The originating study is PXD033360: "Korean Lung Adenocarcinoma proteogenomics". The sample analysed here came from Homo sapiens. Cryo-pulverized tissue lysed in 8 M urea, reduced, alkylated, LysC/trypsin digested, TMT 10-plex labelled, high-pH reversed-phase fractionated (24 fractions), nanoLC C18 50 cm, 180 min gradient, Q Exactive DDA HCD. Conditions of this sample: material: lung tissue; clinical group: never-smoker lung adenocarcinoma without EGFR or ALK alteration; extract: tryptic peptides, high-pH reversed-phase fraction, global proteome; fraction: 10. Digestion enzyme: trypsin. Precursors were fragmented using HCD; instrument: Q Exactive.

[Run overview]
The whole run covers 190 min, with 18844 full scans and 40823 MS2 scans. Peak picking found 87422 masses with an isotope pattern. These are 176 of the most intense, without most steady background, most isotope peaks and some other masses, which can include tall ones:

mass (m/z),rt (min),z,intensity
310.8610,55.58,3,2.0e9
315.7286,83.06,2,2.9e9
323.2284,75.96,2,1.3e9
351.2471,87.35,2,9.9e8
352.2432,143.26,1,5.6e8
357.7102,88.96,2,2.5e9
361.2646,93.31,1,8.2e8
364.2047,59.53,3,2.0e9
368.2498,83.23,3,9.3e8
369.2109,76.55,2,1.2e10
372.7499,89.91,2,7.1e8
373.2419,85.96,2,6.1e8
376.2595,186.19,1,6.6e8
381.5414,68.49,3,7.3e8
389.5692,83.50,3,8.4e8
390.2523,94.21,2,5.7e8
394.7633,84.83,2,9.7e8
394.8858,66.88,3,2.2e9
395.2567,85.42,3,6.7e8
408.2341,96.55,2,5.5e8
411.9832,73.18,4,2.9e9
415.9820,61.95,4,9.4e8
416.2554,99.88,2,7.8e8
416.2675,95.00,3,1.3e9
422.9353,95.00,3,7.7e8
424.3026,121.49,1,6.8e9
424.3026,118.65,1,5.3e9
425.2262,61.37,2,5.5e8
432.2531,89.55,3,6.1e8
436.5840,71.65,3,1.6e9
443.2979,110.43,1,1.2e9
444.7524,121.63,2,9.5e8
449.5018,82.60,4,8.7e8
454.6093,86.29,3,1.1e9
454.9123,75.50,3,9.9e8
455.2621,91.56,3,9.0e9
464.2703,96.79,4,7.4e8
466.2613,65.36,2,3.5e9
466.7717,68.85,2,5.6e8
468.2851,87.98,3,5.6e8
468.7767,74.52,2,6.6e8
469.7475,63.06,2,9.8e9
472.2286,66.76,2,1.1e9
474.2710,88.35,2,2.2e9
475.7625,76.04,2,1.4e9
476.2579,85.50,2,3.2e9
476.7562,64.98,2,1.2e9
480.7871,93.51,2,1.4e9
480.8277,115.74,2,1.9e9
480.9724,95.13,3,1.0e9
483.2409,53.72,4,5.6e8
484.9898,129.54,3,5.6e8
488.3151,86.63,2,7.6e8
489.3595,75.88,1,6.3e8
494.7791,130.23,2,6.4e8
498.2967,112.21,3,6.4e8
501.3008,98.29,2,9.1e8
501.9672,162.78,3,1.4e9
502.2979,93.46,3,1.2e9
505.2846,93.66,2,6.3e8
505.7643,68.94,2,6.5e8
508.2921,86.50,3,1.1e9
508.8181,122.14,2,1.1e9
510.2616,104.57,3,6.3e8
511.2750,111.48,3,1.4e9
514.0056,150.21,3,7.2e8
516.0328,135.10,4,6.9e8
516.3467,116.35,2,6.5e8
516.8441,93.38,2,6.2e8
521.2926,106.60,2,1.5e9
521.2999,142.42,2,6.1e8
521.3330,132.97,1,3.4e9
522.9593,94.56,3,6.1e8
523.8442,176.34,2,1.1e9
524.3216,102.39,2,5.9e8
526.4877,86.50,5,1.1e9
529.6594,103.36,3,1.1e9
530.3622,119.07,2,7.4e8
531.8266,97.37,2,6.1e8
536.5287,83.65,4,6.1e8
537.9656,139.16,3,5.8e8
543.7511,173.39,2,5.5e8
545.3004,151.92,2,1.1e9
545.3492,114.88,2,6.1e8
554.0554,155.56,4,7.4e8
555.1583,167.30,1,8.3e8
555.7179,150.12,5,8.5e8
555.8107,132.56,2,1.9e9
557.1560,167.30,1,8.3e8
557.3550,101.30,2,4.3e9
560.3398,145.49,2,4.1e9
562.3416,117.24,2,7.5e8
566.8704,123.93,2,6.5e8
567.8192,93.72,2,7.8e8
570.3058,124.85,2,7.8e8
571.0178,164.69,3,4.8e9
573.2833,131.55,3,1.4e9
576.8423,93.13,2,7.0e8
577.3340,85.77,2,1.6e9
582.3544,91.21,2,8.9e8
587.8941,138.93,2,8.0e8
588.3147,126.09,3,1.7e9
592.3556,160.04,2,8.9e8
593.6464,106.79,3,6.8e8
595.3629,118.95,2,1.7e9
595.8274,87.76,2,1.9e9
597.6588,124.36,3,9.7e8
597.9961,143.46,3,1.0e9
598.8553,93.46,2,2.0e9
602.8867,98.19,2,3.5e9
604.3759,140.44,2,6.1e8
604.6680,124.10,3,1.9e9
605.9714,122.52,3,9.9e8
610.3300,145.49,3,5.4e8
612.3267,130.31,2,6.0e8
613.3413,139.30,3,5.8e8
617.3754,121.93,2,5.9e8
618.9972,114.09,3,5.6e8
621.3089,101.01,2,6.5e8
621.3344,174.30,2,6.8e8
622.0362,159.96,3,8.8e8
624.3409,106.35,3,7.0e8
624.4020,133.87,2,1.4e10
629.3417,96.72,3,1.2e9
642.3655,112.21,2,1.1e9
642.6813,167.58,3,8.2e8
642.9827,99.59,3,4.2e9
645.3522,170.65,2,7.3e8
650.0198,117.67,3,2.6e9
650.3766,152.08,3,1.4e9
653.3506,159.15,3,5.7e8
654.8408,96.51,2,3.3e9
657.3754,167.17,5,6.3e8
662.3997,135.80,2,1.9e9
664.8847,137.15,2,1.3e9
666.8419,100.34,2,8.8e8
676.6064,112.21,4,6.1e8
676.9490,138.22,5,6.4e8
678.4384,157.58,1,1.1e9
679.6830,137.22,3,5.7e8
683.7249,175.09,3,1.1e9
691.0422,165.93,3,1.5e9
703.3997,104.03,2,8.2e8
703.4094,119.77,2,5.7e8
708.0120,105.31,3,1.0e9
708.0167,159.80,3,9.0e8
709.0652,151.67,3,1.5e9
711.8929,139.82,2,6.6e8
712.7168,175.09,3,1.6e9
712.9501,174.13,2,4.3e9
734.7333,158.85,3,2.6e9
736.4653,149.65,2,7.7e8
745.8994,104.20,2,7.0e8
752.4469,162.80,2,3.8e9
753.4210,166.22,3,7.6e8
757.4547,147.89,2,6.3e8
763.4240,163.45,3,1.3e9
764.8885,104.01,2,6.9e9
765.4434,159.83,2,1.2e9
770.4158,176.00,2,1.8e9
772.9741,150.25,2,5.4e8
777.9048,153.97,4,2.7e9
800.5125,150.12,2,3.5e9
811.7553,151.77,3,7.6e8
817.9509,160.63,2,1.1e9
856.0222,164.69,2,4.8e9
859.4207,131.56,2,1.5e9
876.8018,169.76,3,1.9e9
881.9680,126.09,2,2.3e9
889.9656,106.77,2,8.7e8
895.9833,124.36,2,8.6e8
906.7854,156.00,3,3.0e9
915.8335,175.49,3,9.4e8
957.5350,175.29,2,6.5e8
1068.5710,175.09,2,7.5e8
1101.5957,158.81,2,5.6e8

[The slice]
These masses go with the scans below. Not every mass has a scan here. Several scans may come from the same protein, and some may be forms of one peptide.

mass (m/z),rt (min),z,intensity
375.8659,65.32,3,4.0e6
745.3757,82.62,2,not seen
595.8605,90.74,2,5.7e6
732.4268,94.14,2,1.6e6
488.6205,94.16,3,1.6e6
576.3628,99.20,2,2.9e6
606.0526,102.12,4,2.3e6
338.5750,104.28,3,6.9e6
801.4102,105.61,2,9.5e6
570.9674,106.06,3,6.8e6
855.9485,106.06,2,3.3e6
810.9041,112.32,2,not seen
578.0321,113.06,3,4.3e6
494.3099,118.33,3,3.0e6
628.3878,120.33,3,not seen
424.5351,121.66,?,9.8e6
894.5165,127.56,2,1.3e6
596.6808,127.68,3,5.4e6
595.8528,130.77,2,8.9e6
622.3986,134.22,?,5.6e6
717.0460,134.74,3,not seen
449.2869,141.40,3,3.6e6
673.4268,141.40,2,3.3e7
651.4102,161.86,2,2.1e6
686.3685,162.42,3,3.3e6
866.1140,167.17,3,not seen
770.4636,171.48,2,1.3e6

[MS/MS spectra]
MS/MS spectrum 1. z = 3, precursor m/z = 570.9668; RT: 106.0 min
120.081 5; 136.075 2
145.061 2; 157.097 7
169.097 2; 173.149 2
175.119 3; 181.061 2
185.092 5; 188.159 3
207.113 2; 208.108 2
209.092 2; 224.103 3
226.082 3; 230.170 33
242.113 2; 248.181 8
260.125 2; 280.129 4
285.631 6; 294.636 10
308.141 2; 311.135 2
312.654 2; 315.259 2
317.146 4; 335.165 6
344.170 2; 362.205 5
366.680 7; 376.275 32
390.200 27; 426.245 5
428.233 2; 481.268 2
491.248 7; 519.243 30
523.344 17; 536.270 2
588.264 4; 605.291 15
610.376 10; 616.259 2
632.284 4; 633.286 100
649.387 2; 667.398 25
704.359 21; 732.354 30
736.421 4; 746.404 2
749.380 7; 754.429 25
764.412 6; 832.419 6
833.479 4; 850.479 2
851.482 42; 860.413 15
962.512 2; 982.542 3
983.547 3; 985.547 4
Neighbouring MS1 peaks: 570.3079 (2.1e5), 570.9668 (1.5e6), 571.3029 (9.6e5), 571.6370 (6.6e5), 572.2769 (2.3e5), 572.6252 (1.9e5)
Assigned peaks:
- y1, 376.275
- y2, 523.344
- y3, 610.376
- y4, 667.398
- y5, 754.429
- y6, 851.482
- y6²⁺, 426.245
- b1, 390.200
- b2, 519.243
- b3, 633.286
- b4, 732.354
- b5, 860.413
- y4-H2O, 649.387
- y5-H2O, 736.421
- y6-H2O, 833.479
- y7-NH3, 962.512
- y7-H2O²⁺, 481.268
- b3-NH3, 616.259
- a1, 362.205
- a2, 491.248
- a3, 605.291
- a4, 704.359
- a5, 832.419
- int. SG, 145.061
- int. PS-CO, 157.097
- int. PS, 185.092
- int. PSG-H2O, 224.103
- int. PSG, 242.113
- immonium F, 120.081
- whole tag, 230.170
Hits: {"[TMT6plex]-C[Carbamidomethyl]ENVQPSGSFK[TMT6plex]": "99%"}
From: Serine dehydratase-like (SDSL, Q96GA7)

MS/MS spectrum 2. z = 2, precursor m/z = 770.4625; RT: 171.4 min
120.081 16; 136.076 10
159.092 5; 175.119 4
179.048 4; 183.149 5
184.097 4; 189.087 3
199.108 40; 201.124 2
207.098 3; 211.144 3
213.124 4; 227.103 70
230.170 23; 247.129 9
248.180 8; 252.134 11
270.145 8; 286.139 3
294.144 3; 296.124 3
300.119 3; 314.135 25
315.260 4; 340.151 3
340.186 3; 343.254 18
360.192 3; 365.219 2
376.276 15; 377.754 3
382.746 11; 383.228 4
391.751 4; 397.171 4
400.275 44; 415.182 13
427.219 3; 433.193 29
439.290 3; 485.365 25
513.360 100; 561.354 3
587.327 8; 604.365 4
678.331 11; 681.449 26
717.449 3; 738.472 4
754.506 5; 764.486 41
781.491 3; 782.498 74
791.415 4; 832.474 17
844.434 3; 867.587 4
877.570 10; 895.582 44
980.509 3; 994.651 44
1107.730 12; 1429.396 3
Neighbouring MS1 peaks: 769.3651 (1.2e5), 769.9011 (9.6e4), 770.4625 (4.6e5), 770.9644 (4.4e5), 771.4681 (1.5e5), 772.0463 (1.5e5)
Assigned peaks:
- y2, 207.098
- y4, 433.193
- b1, 343.254
- b2, 400.275
- b3, 513.360
- b5, 681.449
- b6, 782.498
- b7, 895.582
- b8, 994.651
- b9, 1107.730
- y2-H2O, 189.087
- y4-H2O, 415.182
- b6-H2O, 764.486
- b7-H2O, 877.570
- a1, 315.260
- a3, 485.365
- a6, 754.506
- a7, 867.587
- int. IP-CO, 183.149
- int. PE-CO, 199.108
- int. IP, 211.144
- int. PE, 227.103
- int. PAT-H2O, 252.134
- int. PAT, 270.145
- int. PES-H2O, 296.124
- int. PES, 314.135
- int. LPE, 340.186
- int. IPAT, 383.228
- int. LPES, 427.219
- whole tag, 230.170
Hits: {"[TMT6plex]-LGIPATIVLPEST": "99%"}
From: Serine dehydratase-like (SDSL, Q96GA7)

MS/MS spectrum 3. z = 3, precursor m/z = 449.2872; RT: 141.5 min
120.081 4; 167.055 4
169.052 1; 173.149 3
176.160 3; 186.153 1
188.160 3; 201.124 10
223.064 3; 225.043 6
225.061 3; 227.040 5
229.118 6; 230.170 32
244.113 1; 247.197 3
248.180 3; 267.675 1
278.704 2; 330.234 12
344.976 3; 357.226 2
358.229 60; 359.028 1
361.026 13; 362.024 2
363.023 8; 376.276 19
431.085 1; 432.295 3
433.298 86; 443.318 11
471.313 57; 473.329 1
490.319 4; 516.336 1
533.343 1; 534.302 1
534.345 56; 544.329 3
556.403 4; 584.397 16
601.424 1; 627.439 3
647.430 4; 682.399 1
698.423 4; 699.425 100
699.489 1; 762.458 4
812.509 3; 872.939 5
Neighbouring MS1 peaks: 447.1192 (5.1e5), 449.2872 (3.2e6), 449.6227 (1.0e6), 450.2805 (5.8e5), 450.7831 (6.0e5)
Assigned peaks:
- y1, 376.276
- y2, 433.298
- y3, 534.345
- y3²⁺, 267.675
- y4, 647.430
- y5, 762.458
- b1, 358.229
- b2, 471.313
- b3, 584.397
- b4, 699.425
- b5, 812.509
- y3-H2O, 516.336
- b4-NH3, 682.399
- a1, 330.234
- a2, 443.318
- a3, 556.403
- int. ID-CO, 201.124
- int. ID, 229.118
- whole tag, 230.170
Hits: {"[TMT6plex]-QLIDITGK[TMT6plex]": "99%"}
From: Ubiquitin-associated protein 2-like (UBAP2L, Q14157)

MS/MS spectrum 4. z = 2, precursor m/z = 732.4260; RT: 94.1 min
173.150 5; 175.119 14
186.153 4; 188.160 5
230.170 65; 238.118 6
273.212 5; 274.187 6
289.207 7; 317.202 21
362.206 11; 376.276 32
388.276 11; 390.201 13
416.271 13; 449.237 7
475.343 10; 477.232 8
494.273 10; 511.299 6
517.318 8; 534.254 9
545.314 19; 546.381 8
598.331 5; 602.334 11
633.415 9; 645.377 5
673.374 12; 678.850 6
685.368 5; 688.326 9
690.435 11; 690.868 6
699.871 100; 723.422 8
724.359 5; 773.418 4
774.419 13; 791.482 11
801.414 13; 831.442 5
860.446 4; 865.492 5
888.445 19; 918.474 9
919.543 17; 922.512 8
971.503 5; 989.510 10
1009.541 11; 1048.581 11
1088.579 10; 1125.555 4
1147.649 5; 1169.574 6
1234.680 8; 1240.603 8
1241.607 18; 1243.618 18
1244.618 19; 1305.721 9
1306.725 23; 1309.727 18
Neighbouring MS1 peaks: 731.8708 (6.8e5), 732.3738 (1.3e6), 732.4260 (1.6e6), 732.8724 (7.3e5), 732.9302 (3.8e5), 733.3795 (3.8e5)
Assigned peaks:
- y1, 376.276
- y2, 475.343
- y3, 546.381
- y4, 633.415
- y5, 690.435
- y6, 791.482
- y8, 919.543
- y9, 1048.581
- y10, 1147.649
- b1, 317.202
- b2, 416.271
- b3, 545.314
- b4, 602.334
- b5, 673.374
- b6, 774.419
- b7, 831.442
- b8, 918.474
- b9, 989.510
- b10, 1088.579
- b9-H2O, 971.503
- a1, 289.207
- a2, 388.276
- a3, 517.318
- a5, 645.377
- precursor-H2O²⁺, 723.422
- whole tag, 230.170
Hits: {"[TMT6plex]-SVEGATGSAVK[TMT6plex]": "99%"}
From: Ubiquitin-associated protein 2-like (UBAP2L, Q14157)

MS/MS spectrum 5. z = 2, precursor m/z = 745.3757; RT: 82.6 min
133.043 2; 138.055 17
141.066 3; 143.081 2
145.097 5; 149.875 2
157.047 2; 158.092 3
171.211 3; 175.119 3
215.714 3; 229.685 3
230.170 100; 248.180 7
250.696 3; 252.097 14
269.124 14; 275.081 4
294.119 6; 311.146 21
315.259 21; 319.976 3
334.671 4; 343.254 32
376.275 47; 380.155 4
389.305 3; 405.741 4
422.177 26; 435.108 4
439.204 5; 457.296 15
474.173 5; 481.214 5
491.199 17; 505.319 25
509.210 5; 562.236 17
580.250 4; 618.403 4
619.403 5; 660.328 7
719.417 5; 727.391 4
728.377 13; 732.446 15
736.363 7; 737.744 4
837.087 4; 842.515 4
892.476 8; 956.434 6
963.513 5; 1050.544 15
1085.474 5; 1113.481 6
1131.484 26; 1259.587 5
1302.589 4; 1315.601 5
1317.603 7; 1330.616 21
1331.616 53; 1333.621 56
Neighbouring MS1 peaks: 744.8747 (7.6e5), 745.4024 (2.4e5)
Assigned peaks: no assignments
Hits: none found

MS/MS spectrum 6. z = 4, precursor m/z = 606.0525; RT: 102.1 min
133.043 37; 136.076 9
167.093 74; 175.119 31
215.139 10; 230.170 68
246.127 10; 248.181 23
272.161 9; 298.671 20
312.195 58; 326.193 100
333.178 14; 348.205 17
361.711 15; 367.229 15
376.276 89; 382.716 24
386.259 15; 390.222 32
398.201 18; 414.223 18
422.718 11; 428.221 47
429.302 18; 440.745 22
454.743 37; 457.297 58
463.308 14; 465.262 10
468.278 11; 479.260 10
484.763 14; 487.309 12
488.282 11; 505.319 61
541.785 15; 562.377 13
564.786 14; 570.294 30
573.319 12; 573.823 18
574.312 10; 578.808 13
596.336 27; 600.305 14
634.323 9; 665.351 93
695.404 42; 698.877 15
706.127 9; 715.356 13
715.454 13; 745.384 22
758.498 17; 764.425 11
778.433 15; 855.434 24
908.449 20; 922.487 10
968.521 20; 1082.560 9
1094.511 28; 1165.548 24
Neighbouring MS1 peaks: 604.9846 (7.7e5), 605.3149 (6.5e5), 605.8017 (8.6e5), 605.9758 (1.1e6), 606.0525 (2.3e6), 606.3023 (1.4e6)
Assigned peaks:
- y1, 376.276
- y2, 505.319
- y3, 665.351
- y3²⁺, 333.178
- y4, 778.433
- y6, 922.487
- b1, 367.229
- b2, 468.278
- b3, 596.336
- b3²⁺, 298.671
- b4, 695.404
- b4²⁺, 348.205
- b5, 855.434
- b5²⁺, 428.221
- b6, 968.521
- b6²⁺, 484.763
- b7, 1082.560
- b7²⁺, 541.785
- b8²⁺, 570.294
- b9²⁺, 634.323
- y2-H2O, 487.309
- immonium C(cam), 133.043
- whole tag, 230.170
Hits: {"[TMT6plex]-HTQVC[Carbamidomethyl]INGQC[Carbamidomethyl]AGSIC[Carbamidomethyl]EK[TMT6plex] picked at isotope +1": "99%"}
From: Disintegrin and metalloproteinase domain-containing protein 10 (ADAM10, O14672)

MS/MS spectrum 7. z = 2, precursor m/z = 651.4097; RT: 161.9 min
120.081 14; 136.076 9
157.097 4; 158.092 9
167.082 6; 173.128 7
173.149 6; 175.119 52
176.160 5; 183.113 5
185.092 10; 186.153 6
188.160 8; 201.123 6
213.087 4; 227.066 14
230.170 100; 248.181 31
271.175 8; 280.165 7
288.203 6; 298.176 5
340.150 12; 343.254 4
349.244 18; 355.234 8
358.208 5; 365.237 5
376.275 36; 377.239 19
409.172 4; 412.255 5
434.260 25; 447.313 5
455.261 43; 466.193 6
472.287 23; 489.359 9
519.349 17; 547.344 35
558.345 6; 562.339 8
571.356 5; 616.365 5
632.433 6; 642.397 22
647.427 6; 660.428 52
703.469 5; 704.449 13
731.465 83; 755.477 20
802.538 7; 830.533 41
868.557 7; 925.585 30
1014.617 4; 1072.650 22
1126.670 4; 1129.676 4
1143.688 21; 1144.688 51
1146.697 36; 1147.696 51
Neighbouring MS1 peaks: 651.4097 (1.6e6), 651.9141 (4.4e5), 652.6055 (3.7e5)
Assigned peaks:
- y1, 175.119
- y2, 288.203
- y4, 472.287
- y5, 571.356
- y6, 642.397
- y7, 755.477
- y8, 868.557
- y9, 925.585
- b1, 377.239
- b2, 434.260
- b3, 547.344
- b4, 660.428
- b5, 731.465
- b6, 830.533
- b8, 1014.617
- y1-NH3, 158.092
- y2-NH3, 271.175
- y3-NH3, 358.208
- y4-NH3, 455.261
- a1, 349.244
- a3, 519.349
- a4, 632.433
- a5, 703.469
- a6, 802.538
- int. PS-CO, 157.097
- int. PS-H2O, 167.082
- int. SI-CO, 173.128
- int. SI-H2O, 183.113
- int. PS, 185.092
- int. SI, 201.123
- int. PSI-H2O, 280.165
- int. PSI, 298.176
- int. GLLA, 355.234
- immonium F, 120.081
- whole tag, 230.170
Hits: {"[TMT6plex]-FGLLAVPSIR": "99%"}
From: Tetratricopeptide repeat protein 28 (TTC28, Q96AY4)

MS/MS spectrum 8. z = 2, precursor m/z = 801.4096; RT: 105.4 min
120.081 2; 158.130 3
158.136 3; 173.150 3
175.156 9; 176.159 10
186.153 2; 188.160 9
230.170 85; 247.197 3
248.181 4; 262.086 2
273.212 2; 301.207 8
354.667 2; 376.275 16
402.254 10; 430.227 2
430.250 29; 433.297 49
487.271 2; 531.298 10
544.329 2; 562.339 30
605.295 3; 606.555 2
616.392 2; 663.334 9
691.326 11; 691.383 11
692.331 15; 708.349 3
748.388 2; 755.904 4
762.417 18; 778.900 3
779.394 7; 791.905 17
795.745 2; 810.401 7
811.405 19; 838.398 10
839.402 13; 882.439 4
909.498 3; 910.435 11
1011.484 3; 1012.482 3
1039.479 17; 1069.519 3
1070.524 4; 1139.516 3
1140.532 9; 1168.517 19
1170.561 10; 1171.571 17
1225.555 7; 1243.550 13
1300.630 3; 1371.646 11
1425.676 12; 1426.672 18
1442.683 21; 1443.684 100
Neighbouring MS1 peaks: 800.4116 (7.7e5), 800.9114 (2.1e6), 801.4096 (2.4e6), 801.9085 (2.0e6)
Assigned peaks: no assignments
Hits: unassigned

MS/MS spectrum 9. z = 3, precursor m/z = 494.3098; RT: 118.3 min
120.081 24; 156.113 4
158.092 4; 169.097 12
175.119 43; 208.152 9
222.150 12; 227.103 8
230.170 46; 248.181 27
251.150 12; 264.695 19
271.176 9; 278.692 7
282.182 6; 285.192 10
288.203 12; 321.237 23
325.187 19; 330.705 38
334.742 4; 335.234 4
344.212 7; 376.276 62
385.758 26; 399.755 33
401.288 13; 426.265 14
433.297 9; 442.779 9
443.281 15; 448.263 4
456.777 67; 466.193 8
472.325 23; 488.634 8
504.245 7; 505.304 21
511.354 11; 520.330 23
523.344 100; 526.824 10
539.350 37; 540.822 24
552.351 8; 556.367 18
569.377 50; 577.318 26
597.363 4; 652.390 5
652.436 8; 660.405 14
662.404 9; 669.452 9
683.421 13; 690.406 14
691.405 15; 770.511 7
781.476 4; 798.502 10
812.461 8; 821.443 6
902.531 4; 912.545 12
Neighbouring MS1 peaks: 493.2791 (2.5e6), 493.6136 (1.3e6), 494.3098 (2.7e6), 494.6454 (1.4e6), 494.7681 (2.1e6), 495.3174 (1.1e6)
Assigned peaks:
- y1, 175.119
- y2, 288.203
- y3, 401.288
- y4, 472.325
- y5, 569.377
- y5²⁺, 285.192
- y6, 683.421
- y7, 812.461
- b2²⁺, 222.150
- b3²⁺, 278.692
- b4²⁺, 335.234
- b5, 798.502
- b5²⁺, 399.755
- b6, 912.545
- b6²⁺, 456.777
- b7²⁺, 505.304
- b8²⁺, 540.822
- b9²⁺, 597.363
- y1-NH3, 158.092
- y2-NH3, 271.176
- y5-NH3, 552.351
- b2-NH3, 426.265
- b3-NH3, 539.350
- b4-NH3, 652.436
- b5-NH3, 781.476
- b6-NH3²⁺, 448.263
- a5, 770.511
- precursor-NH3³⁺, 488.634
- int. PA, 169.097
- int. PAL, 282.182
- whole tag, 230.170
Hits: {"[TMT6plex]-RGLIENPALLR": "99%"}
From: NADH dehydrogenase [ubiquinone] 1 beta subcomplex subunit 4 (NDUFB4, O95168)

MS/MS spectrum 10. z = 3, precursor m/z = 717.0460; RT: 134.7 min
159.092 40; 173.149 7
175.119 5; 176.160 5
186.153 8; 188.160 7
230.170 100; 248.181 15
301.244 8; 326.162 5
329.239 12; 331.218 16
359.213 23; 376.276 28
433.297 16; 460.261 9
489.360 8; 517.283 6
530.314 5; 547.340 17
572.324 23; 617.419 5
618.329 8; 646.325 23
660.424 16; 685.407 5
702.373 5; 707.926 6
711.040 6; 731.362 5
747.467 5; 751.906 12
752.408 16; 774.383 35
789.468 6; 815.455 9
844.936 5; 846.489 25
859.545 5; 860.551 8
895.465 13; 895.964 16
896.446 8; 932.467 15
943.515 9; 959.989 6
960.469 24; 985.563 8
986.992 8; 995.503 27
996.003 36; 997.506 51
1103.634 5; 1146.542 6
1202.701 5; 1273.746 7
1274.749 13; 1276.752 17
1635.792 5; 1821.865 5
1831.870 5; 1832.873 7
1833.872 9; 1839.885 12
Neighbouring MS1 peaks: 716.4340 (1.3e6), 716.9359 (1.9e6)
Assigned peaks:
- y1, 376.276
- y2, 433.297
- y3, 547.340
- y4, 660.424
- y5, 789.468
- y6, 846.489
- y11²⁺, 751.906
- y13²⁺, 844.936
- y14²⁺, 895.465
- b1, 359.213
- b2, 460.261
- b3, 517.283
- b4, 646.325
- b6, 774.383
- b7, 960.469
- b8, 1146.542
- y3-NH3, 530.314
- y7-NH3, 985.563
- a1, 331.218
- a4, 618.329
- a7, 932.467
- precursor-NH3³⁺, 711.040
- immonium W, 159.092
- whole tag, 230.170
- y11²⁺+i, 752.408
- y14²⁺+i, 895.964
Hits: {"[TMT6plex]-ETGEAGWWRGELNGK[TMT6plex] picked at isotope +1": "99%"}
From: CD2-associated protein (CD2AP, Q9Y5K6)

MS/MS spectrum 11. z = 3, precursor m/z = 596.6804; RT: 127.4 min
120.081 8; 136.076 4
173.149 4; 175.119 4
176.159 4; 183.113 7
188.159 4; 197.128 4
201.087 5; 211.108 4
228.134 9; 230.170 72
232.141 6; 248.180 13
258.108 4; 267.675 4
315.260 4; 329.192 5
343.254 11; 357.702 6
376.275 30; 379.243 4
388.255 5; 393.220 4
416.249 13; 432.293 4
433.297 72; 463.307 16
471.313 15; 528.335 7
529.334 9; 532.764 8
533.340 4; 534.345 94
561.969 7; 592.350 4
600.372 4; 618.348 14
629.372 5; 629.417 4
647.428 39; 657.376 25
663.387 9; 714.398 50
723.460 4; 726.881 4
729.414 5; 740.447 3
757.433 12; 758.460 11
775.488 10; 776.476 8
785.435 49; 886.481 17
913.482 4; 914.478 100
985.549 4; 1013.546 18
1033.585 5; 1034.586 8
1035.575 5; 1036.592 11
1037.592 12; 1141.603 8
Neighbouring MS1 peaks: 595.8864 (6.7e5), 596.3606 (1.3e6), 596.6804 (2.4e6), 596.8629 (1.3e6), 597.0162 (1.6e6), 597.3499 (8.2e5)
Assigned peaks:
- y1, 376.275
- y2, 433.297
- y3, 534.345
- y3²⁺, 267.675
- y4, 647.428
- y5, 775.488
- b1, 343.254
- b2, 471.313
- b3, 528.335
- b4, 657.376
- b5, 714.398
- b6, 785.435
- b7, 914.478
- b8, 1013.546
- b9, 1141.603
- y4-H2O, 629.417
- y5-NH3, 758.460
- y5-H2O²⁺, 379.243
- a1, 315.260
- a7, 886.481
- a8, 985.549
- int. AE, 201.087
- int. VQ, 228.134
- int. EGA, 258.108
- whole tag, 230.170
Hits: {"[TMT6plex]-LQGEGAEVQLTGK[TMT6plex]": "99%"}
From: Serine dehydratase-like (SDSL, Q96GA7)

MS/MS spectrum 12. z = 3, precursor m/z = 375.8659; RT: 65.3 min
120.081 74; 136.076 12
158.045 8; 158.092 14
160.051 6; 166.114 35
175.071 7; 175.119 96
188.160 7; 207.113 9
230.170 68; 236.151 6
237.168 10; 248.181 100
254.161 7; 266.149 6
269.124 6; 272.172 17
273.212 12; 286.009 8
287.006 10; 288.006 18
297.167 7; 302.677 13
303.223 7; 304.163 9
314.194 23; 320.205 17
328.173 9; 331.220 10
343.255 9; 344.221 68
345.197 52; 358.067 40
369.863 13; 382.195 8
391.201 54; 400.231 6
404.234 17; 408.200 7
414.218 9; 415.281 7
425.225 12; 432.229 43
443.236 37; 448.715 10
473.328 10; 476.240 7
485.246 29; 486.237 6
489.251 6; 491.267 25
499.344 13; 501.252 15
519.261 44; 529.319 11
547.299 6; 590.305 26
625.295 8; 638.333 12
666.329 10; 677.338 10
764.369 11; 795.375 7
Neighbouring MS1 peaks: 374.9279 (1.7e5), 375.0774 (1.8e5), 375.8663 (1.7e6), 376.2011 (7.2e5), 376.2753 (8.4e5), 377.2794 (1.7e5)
Assigned peaks:
- y1, 175.119
- y2, 331.220
- y2²⁺, 166.114
- y6²⁺, 391.201
- b1, 345.197
- b2, 432.229
- b3, 519.261
- b4, 666.329
- b5, 795.375
- b6²⁺, 476.240
- y1-NH3, 158.092
- y2-NH3, 314.194
- y3-NH3, 443.236
- y4-NH3, 590.305
- y5-NH3, 677.338
- y6-NH3, 764.369
- y6-H2O²⁺, 382.195
- b2-H2O, 414.218
- b3-H2O, 501.252
- a2, 404.234
- a3, 491.267
- a4, 638.333
- precursor-H2O³⁺, 369.863
- int. SS, 175.071
- immonium F, 120.081
- whole tag, 230.170
Hits: {"[TMT6plex]-DSSFERR": "99%"}
From: Zinc finger CCCH domain-containing protein 13 (ZC3H13, Q5T200)

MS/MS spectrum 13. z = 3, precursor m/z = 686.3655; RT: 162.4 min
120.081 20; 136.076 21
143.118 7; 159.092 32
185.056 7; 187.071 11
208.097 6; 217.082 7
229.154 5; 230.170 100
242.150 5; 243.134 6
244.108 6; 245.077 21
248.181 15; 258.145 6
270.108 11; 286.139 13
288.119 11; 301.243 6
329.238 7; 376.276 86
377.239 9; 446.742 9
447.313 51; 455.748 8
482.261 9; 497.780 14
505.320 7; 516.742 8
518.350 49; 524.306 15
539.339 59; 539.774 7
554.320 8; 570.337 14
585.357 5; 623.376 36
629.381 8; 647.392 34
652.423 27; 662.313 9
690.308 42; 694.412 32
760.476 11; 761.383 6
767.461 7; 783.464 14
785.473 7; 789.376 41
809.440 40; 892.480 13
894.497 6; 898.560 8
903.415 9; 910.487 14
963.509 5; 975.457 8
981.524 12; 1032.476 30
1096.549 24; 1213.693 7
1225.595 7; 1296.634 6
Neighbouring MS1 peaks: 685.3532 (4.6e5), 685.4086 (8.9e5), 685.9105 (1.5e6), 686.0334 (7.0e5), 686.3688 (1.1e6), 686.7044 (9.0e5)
Assigned peaks:
- y1, 376.276
- y2, 539.339
- y3, 652.423
- y4, 783.464
- b4, 690.308
- b5, 789.376
- b6, 975.457
- b7, 1032.476
- y5-NH3, 894.497
- a4, 662.313
- a5, 761.383
- int. GEV, 286.139
- immonium Y, 136.076
- immonium W, 159.092
- whole tag, 230.170
Hits: {"[TMT6plex]-NC[Carbamidomethyl]GEVWGLQMIYK[TMT6plex] picked at isotope +1": "99%"}
From: ATP-dependent RNA helicase DHX58 (DHX58, Q96C10)

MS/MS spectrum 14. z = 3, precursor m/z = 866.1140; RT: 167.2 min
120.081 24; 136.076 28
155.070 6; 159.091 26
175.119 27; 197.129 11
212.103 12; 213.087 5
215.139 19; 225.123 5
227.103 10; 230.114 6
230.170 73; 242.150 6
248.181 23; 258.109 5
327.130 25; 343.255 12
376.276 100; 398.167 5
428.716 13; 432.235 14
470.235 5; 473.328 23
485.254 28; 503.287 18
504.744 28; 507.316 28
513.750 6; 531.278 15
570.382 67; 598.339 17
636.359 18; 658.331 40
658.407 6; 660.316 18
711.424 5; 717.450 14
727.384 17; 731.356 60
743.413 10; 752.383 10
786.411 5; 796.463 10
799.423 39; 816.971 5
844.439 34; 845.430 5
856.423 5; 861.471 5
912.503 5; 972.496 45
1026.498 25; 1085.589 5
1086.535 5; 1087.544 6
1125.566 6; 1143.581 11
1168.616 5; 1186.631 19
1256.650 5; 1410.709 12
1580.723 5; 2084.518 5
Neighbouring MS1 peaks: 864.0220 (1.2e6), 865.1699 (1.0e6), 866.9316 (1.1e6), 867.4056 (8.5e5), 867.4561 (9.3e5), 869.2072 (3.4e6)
Assigned peaks:
- y1, 376.276
- y2, 507.316
- y3, 636.359
- y4, 799.423
- y5, 912.503
- y10, 1410.709
- b2, 531.278
- b3, 660.316
- b4, 731.356
- b5, 844.439
- b6, 972.496
- b7, 1085.589
- b8, 1186.631
- b8-H2O, 1168.616
- a2, 503.287
- int. LT-H2O, 197.129
- int. PN, 212.103
- int. LT, 215.139
- int. LQ, 242.150
- int. PND, 327.130
- int. PNDA, 398.167
- immonium Y, 136.076
- immonium W, 159.091
- whole tag, 230.170
Hits: {"[TMT6plex]-WDEALQLTPNDATLYEMK[TMT6plex]": "99%"}
From: Tetratricopeptide repeat protein 33 (TTC33, Q6PID6)

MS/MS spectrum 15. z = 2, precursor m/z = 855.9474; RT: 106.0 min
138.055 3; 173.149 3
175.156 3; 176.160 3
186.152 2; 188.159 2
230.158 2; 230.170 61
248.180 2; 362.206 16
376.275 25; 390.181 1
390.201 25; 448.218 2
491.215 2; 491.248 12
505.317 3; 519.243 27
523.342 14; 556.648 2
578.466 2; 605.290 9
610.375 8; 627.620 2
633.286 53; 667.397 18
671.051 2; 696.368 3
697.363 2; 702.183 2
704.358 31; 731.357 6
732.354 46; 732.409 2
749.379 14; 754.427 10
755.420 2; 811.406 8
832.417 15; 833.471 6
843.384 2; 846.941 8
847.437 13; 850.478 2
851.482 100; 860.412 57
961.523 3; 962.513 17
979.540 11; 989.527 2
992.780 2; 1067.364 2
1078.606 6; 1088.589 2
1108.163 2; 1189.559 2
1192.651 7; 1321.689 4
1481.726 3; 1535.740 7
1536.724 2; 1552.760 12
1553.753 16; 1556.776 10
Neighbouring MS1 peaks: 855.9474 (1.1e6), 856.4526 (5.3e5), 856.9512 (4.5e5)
The same neutral mass as scan 1, in a different charge state and at about the same time. The peaks in common include scan 1's b4, b5, y1, y2, y3, y4, y5 and y6.
Assigned peaks:
- y1, 376.275
- y2, 523.342
- y3, 610.375
- y4, 667.397
- y5, 754.427
- y6, 851.482
- y7, 979.540
- y8, 1078.606
- y9, 1192.651
- y10, 1321.689
- b1, 390.201
- b2, 519.243
- b3, 633.286
- b4, 732.354
- b5, 860.412
- y6-H2O, 833.471
- y7-H2O, 961.523
- y7-NH3, 962.513
- b5-NH3, 843.384
- a1, 362.206
- a2, 491.248
- a3, 605.290
- a4, 704.358
- a5, 832.417
- precursor-H2O²⁺, 846.941
- precursor-NH3²⁺, 847.437
- whole tag, 230.170
Hits: {"[TMT6plex]-C[Carbamidomethyl]ENVQPSGSFK[TMT6plex]": "99%"}
From: Serine dehydratase-like (SDSL, Q96GA7)

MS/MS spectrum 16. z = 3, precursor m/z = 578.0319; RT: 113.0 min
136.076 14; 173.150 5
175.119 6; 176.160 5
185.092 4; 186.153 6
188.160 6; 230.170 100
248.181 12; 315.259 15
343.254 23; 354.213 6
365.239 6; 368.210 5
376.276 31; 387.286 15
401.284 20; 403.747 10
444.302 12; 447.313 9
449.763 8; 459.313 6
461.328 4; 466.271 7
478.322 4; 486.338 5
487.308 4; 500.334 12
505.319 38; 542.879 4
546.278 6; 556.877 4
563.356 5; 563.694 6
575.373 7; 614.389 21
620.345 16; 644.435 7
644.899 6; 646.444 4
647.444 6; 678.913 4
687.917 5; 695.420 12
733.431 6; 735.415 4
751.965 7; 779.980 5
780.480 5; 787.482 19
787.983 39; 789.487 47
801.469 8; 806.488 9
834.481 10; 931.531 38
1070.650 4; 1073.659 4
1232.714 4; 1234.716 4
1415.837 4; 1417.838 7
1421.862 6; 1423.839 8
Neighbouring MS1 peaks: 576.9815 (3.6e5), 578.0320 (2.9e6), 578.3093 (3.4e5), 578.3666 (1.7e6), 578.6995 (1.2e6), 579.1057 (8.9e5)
Assigned peaks:
- y1, 376.276
- y2, 505.319
- y3, 620.345
- y4, 733.431
- y5, 834.481
- y6, 931.531
- y6²⁺, 466.271
- y7²⁺, 644.899
- y8²⁺, 695.420
- b1, 343.254
- b2, 444.302
- b3²⁺, 401.284
- b5²⁺, 500.334
- b6²⁺, 556.877
- b7²⁺, 614.389
- b8²⁺, 678.913
- y2-H2O, 487.308
- a1, 315.259
- whole tag, 230.170
Hits: {"[TMT6plex]-ITK[TMT6plex]PTIDEK[TMT6plex]": "99%"}
From: Eukaryotic translation initiation factor 4 gamma 3 (EIF4G3, O43432)

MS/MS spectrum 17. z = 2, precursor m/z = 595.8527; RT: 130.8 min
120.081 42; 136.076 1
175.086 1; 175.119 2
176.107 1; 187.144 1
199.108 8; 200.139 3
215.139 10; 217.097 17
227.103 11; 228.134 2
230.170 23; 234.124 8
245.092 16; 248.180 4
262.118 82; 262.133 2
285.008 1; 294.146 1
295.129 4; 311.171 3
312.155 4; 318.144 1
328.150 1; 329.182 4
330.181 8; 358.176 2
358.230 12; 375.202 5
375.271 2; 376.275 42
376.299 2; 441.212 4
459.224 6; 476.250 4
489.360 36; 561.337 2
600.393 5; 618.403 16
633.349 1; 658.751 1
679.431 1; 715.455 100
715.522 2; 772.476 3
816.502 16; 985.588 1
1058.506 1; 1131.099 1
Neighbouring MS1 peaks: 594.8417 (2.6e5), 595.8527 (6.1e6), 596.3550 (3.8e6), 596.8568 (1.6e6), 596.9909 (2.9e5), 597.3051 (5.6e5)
Assigned peaks:
- y1, 376.275
- y2, 489.360
- y3, 618.403
- y4, 715.455
- y4²⁺, 358.230
- y5, 816.502
- b2, 262.118
- b3, 375.202
- b4, 476.250
- y3-H2O, 600.393
- b2-NH3, 245.092
- b3-NH3, 358.176
- b4-NH3, 459.224
- a2, 234.124
- int. IT-CO, 187.144
- int. TP, 199.108
- int. NI-CO, 200.139
- int. IT, 215.139
- int. PE, 227.103
- int. NI, 228.134
- int. NIT-H2O, 311.171
- int. TPE, 328.150
- int. NIT, 329.182
- immonium F, 120.081
- whole tag, 230.170
Hits: {"FNITPEIK[TMT6plex]": "99%"}
From: Carnitine O-acetyltransferase (CRAT, P43155)

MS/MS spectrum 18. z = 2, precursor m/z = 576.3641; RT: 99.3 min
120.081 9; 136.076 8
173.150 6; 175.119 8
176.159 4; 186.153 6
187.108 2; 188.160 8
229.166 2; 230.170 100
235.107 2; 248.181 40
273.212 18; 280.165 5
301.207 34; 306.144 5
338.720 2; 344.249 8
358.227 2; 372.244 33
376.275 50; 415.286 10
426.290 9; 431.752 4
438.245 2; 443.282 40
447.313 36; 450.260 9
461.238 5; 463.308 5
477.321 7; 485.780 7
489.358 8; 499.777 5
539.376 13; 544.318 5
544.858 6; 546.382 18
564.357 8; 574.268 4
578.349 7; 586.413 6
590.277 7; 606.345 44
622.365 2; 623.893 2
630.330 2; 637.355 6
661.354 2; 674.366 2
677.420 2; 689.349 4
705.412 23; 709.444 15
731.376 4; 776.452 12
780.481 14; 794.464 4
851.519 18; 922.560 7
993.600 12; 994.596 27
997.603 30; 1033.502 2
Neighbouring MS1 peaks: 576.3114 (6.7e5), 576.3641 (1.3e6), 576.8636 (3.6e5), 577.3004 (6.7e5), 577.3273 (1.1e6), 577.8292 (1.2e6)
Assigned peaks:
- y1, 376.275
- y2, 447.313
- y3, 546.382
- y4, 709.444
- y5, 780.481
- y6, 851.519
- b1, 301.207
- b2, 372.244
- b3, 443.282
- b4, 606.345
- b5, 705.412
- b6, 776.452
- a1, 273.212
- a2, 344.249
- a3, 415.286
- a4, 578.349
- a5, 677.420
- int. AY, 235.107
- int. AAY, 306.144
- immonium Y, 136.076
- whole tag, 230.170
Hits: {"[TMT6plex]-AAAYVAK[TMT6plex]": "99%"}
From: ATP-dependent RNA helicase DHX58 (DHX58, Q96C10)

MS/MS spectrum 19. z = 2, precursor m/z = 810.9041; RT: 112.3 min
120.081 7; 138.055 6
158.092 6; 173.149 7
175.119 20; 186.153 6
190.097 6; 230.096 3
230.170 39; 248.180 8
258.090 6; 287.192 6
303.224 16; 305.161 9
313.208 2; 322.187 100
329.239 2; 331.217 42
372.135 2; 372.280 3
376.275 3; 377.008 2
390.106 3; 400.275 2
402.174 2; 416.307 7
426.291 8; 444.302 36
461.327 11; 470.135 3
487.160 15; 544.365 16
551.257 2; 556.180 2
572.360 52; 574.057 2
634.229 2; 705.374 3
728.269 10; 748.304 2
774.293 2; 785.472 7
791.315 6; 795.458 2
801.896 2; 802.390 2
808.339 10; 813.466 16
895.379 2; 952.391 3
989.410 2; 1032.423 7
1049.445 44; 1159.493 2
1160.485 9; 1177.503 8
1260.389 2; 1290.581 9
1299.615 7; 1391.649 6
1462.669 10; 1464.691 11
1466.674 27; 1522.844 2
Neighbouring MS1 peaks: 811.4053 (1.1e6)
Assigned peaks:
- y1, 175.119
- y2, 322.187
- y4, 551.257
- y6, 808.339
- y7, 895.379
- y8, 952.391
- y9, 1049.445
- y10, 1177.503
- y11, 1290.581
- b1, 331.217
- b2, 444.302
- b3, 572.360
- b6, 813.466
- b10, 1299.615
- y1-NH3, 158.092
- y2-NH3, 305.161
- y6-NH3, 791.315
- y9-NH3, 1032.423
- y10-H2O, 1159.493
- y10-NH3, 1160.485
- b2-H2O, 426.291
- b6-H2O, 795.458
- a1, 303.224
- a2, 416.307
- a3, 544.365
- a6, 785.472
- precursor-H2O²⁺, 801.896
- precursor-NH3²⁺, 802.390
- int. PC[Carbamidomethyl]-CO, 230.096
- int. PC[Carbamidomethyl], 258.090
- int. PC[Carbamidomethyl]N, 372.135
- int. C[Carbamidomethyl]ND, 390.106
- int. PC[Carbamidomethyl]ND, 487.160
- int. PC[Carbamidomethyl]NDF, 634.229
- immonium F, 120.081
- whole tag, 230.170
Hits: {"[TMT6plex]-TLQPGSPC[Carbamidomethyl]NDFR": "99%"}
From: Disintegrin and metalloproteinase domain-containing protein 10 (ADAM10, O14672)

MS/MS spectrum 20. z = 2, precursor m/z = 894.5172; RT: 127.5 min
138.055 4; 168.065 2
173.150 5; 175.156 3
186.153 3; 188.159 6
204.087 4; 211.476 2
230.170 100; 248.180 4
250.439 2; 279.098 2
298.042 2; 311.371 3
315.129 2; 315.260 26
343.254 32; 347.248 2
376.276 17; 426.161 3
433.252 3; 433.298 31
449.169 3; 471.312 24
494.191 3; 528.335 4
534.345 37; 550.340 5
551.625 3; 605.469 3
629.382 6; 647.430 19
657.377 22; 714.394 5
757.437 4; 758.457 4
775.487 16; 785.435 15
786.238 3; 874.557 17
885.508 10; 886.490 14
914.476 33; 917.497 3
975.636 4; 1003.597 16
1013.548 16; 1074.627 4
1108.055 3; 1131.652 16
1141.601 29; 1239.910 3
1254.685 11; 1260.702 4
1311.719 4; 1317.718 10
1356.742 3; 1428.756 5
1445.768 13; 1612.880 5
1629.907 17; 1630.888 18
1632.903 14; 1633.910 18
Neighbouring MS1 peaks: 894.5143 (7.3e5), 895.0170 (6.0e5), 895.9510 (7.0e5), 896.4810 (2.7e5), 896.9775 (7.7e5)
Same neutral mass as scan 11, in a different charge state and at about the same time. The peaks in common include that scan's b7, b8, b9, y1, y2, y3, y4 and y5.
Assigned peaks:
- y1, 376.276
- y2, 433.298
- y3, 534.345
- y4, 647.430
- y5, 775.487
- y6, 874.557
- y7, 1003.597
- y8, 1074.627
- y9, 1131.652
- y10, 1260.702
- y11, 1317.718
- y12, 1445.768
- b1, 343.254
- b2, 471.312
- b3, 528.335
- b4, 657.377
- b5, 714.394
- b6, 785.435
- b7, 914.476
- b8, 1013.548
- b9, 1141.601
- b10, 1254.685
- y5-NH3, 758.457
- y12-NH3, 1428.756
- a1, 315.260
- a4, 629.382
- a6, 757.437
- precursor-H2O²⁺, 885.508
- int. QGE, 315.129
- whole tag, 230.170
Hits: {"[TMT6plex]-LQGEGAEVQLTGK[TMT6plex]": "99%"}
From: Serine dehydratase-like (SDSL, Q96GA7)

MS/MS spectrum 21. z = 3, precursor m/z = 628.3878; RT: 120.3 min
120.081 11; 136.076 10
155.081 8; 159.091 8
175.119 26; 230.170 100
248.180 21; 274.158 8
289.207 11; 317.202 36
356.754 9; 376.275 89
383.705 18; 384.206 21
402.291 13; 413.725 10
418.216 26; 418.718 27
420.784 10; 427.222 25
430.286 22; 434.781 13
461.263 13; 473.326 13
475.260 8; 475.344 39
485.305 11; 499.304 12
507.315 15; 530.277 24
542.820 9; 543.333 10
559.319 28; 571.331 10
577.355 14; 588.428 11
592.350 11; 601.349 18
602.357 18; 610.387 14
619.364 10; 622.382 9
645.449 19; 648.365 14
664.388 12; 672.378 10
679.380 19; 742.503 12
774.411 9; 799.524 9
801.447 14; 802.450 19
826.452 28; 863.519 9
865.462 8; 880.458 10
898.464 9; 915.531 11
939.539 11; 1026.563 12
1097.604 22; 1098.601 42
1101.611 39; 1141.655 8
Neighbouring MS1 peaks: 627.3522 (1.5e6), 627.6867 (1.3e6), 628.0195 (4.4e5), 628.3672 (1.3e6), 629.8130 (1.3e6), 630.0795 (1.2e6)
Assigned peaks:
- y1, 376.275
- y2, 475.344
- y3, 588.428
- y4, 645.449
- y5, 742.503
- y6, 799.524
- b5²⁺, 434.781
- b6²⁺, 499.304
- b7²⁺, 542.820
- b8, 1141.655
- b8²⁺, 571.331
- b10²⁺, 648.365
- b3-NH3, 610.387
- precursor-H2O³⁺, 622.382
- whole tag, 230.170
Hits: {"[TMT6plex]-RLQLQESGPGLVK[TMT6plex]": "99%"}
From: Immunoglobulin delta heavy chain (P0DOX3)

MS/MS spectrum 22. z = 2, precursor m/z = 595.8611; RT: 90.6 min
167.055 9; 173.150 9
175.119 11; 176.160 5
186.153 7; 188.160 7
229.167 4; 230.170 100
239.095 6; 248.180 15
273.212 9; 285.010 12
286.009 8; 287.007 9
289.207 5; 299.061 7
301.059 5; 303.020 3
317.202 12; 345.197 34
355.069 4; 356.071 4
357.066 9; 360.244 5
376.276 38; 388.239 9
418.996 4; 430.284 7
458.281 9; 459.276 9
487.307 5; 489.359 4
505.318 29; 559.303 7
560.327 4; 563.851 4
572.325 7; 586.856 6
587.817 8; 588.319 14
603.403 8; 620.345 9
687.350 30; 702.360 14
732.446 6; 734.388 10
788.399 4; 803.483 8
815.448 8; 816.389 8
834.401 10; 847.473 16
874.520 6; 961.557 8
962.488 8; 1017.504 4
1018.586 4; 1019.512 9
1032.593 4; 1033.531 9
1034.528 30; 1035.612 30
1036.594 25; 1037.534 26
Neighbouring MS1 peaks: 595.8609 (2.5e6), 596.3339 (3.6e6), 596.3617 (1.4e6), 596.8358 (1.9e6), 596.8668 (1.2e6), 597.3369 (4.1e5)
Assigned peaks:
- y1, 376.276
- y2, 489.359
- y3, 603.403
- y4, 732.446
- y5, 803.483
- y6, 874.520
- b1, 317.202
- b2, 388.239
- b3, 459.276
- b4, 588.319
- b5, 702.360
- b6, 815.448
- a1, 289.207
- a2, 360.244
- a4, 560.327
- precursor-H2O²⁺, 586.856
- whole tag, 230.170
Hits: {"[TMT6plex]-SAAENLK[TMT6plex]": "99%"}
From: Probable inactive peptidyl-prolyl cis-trans isomerase-like 6 (PPIL6, Q8IXY8)

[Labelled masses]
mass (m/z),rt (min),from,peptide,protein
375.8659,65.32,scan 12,[TMT6plex]-DSSFERR,ZC3H13
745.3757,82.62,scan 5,unknown,-
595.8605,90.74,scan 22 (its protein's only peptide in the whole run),[TMT6plex]-SAAENLK[TMT6plex],PPIL6 (rests on one peptide)
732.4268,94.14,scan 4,[TMT6plex]-SVEGATGSAVK[TMT6plex],UBAP2L
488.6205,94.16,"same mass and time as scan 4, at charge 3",[TMT6plex]-SVEGATGSAVK[TMT6plex],UBAP2L
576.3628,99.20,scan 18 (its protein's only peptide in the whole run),[TMT6plex]-AAAYVAK[TMT6plex],DHX58 (rests on one peptide)
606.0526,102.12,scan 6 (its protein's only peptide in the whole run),[TMT6plex]-HTQVC[Carbamidomethyl]INGQC[Carbamidomethyl]AGSIC[Carbamidomethyl]EK[TMT6plex] picked at isotope +1,ADAM10 (rests on one peptide)
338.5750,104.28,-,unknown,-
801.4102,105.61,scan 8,unknown,-
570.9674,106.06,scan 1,[TMT6plex]-C[Carbamidomethyl]ENVQPSGSFK[TMT6plex],SDSL
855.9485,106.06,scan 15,[TMT6plex]-C[Carbamidomethyl]ENVQPSGSFK[TMT6plex],SDSL
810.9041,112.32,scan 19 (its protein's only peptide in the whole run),[TMT6plex]-TLQPGSPC[Carbamidomethyl]NDFR,ADAM10 (rests on one peptide)
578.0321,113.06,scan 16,[TMT6plex]-ITK[TMT6plex]PTIDEK[TMT6plex],EIF4G3
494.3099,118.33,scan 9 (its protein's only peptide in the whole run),[TMT6plex]-RGLIENPALLR,NDUFB4 (rests on one peptide)
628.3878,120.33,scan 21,[TMT6plex]-RLQLQESGPGLVK[TMT6plex],Immunoglobulin delta heavy chain (P0DOX3)
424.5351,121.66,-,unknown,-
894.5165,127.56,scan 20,[TMT6plex]-LQGEGAEVQLTGK[TMT6plex],SDSL
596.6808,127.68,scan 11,[TMT6plex]-LQGEGAEVQLTGK[TMT6plex],SDSL
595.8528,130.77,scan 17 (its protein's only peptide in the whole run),FNITPEIK[TMT6plex],CRAT (rests on one peptide)
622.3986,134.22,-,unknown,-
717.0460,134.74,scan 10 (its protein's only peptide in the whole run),[TMT6plex]-ETGEAGWWRGELNGK[TMT6plex] picked at isotope +1,CD2AP (rests on one peptide)
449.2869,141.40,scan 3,[TMT6plex]-QLIDITGK[TMT6plex],UBAP2L
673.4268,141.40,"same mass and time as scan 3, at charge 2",[TMT6plex]-QLIDITGK[TMT6plex],UBAP2L
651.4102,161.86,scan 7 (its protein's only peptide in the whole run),[TMT6plex]-FGLLAVPSIR,TTC28 (rests on one peptide)
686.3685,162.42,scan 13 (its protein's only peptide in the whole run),[TMT6plex]-NC[Carbamidomethyl]GEVWGLQMIYK[TMT6plex] picked at isotope +1,DHX58 (rests on one peptide)
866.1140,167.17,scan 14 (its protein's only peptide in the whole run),[TMT6plex]-WDEALQLTPNDATLYEMK[TMT6plex],TTC33 (rests on one peptide)
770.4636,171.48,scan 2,[TMT6plex]-LGIPATIVLPEST,SDSL

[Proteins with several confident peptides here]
- Scans 1, 2, 11, 15 and 20: 3 peptides of Serine dehydratase-like (SDSL, Q96GA7). These scans cover residues 38-48, 86-98 and 106-118 of its 329 residues.
- Scans 3 and 4: 2 peptides of Ubiquitin-associated protein 2-like (UBAP2L, Q14157). These scans cover residues 56-63 and 634-644 of its 1087 residues.
- Scans 6 and 19: 2 peptides of Disintegrin and metalloproteinase domain-containing protein 10 (ADAM10, O14672). These scans cover residues 558-574 and 625-636 of its 748 residues.
- Scans 13 and 18: 2 peptides of ATP-dependent RNA helicase DHX58 (DHX58, Q96C10). These scans cover residues 33-39 and 614-626 of its 678 residues.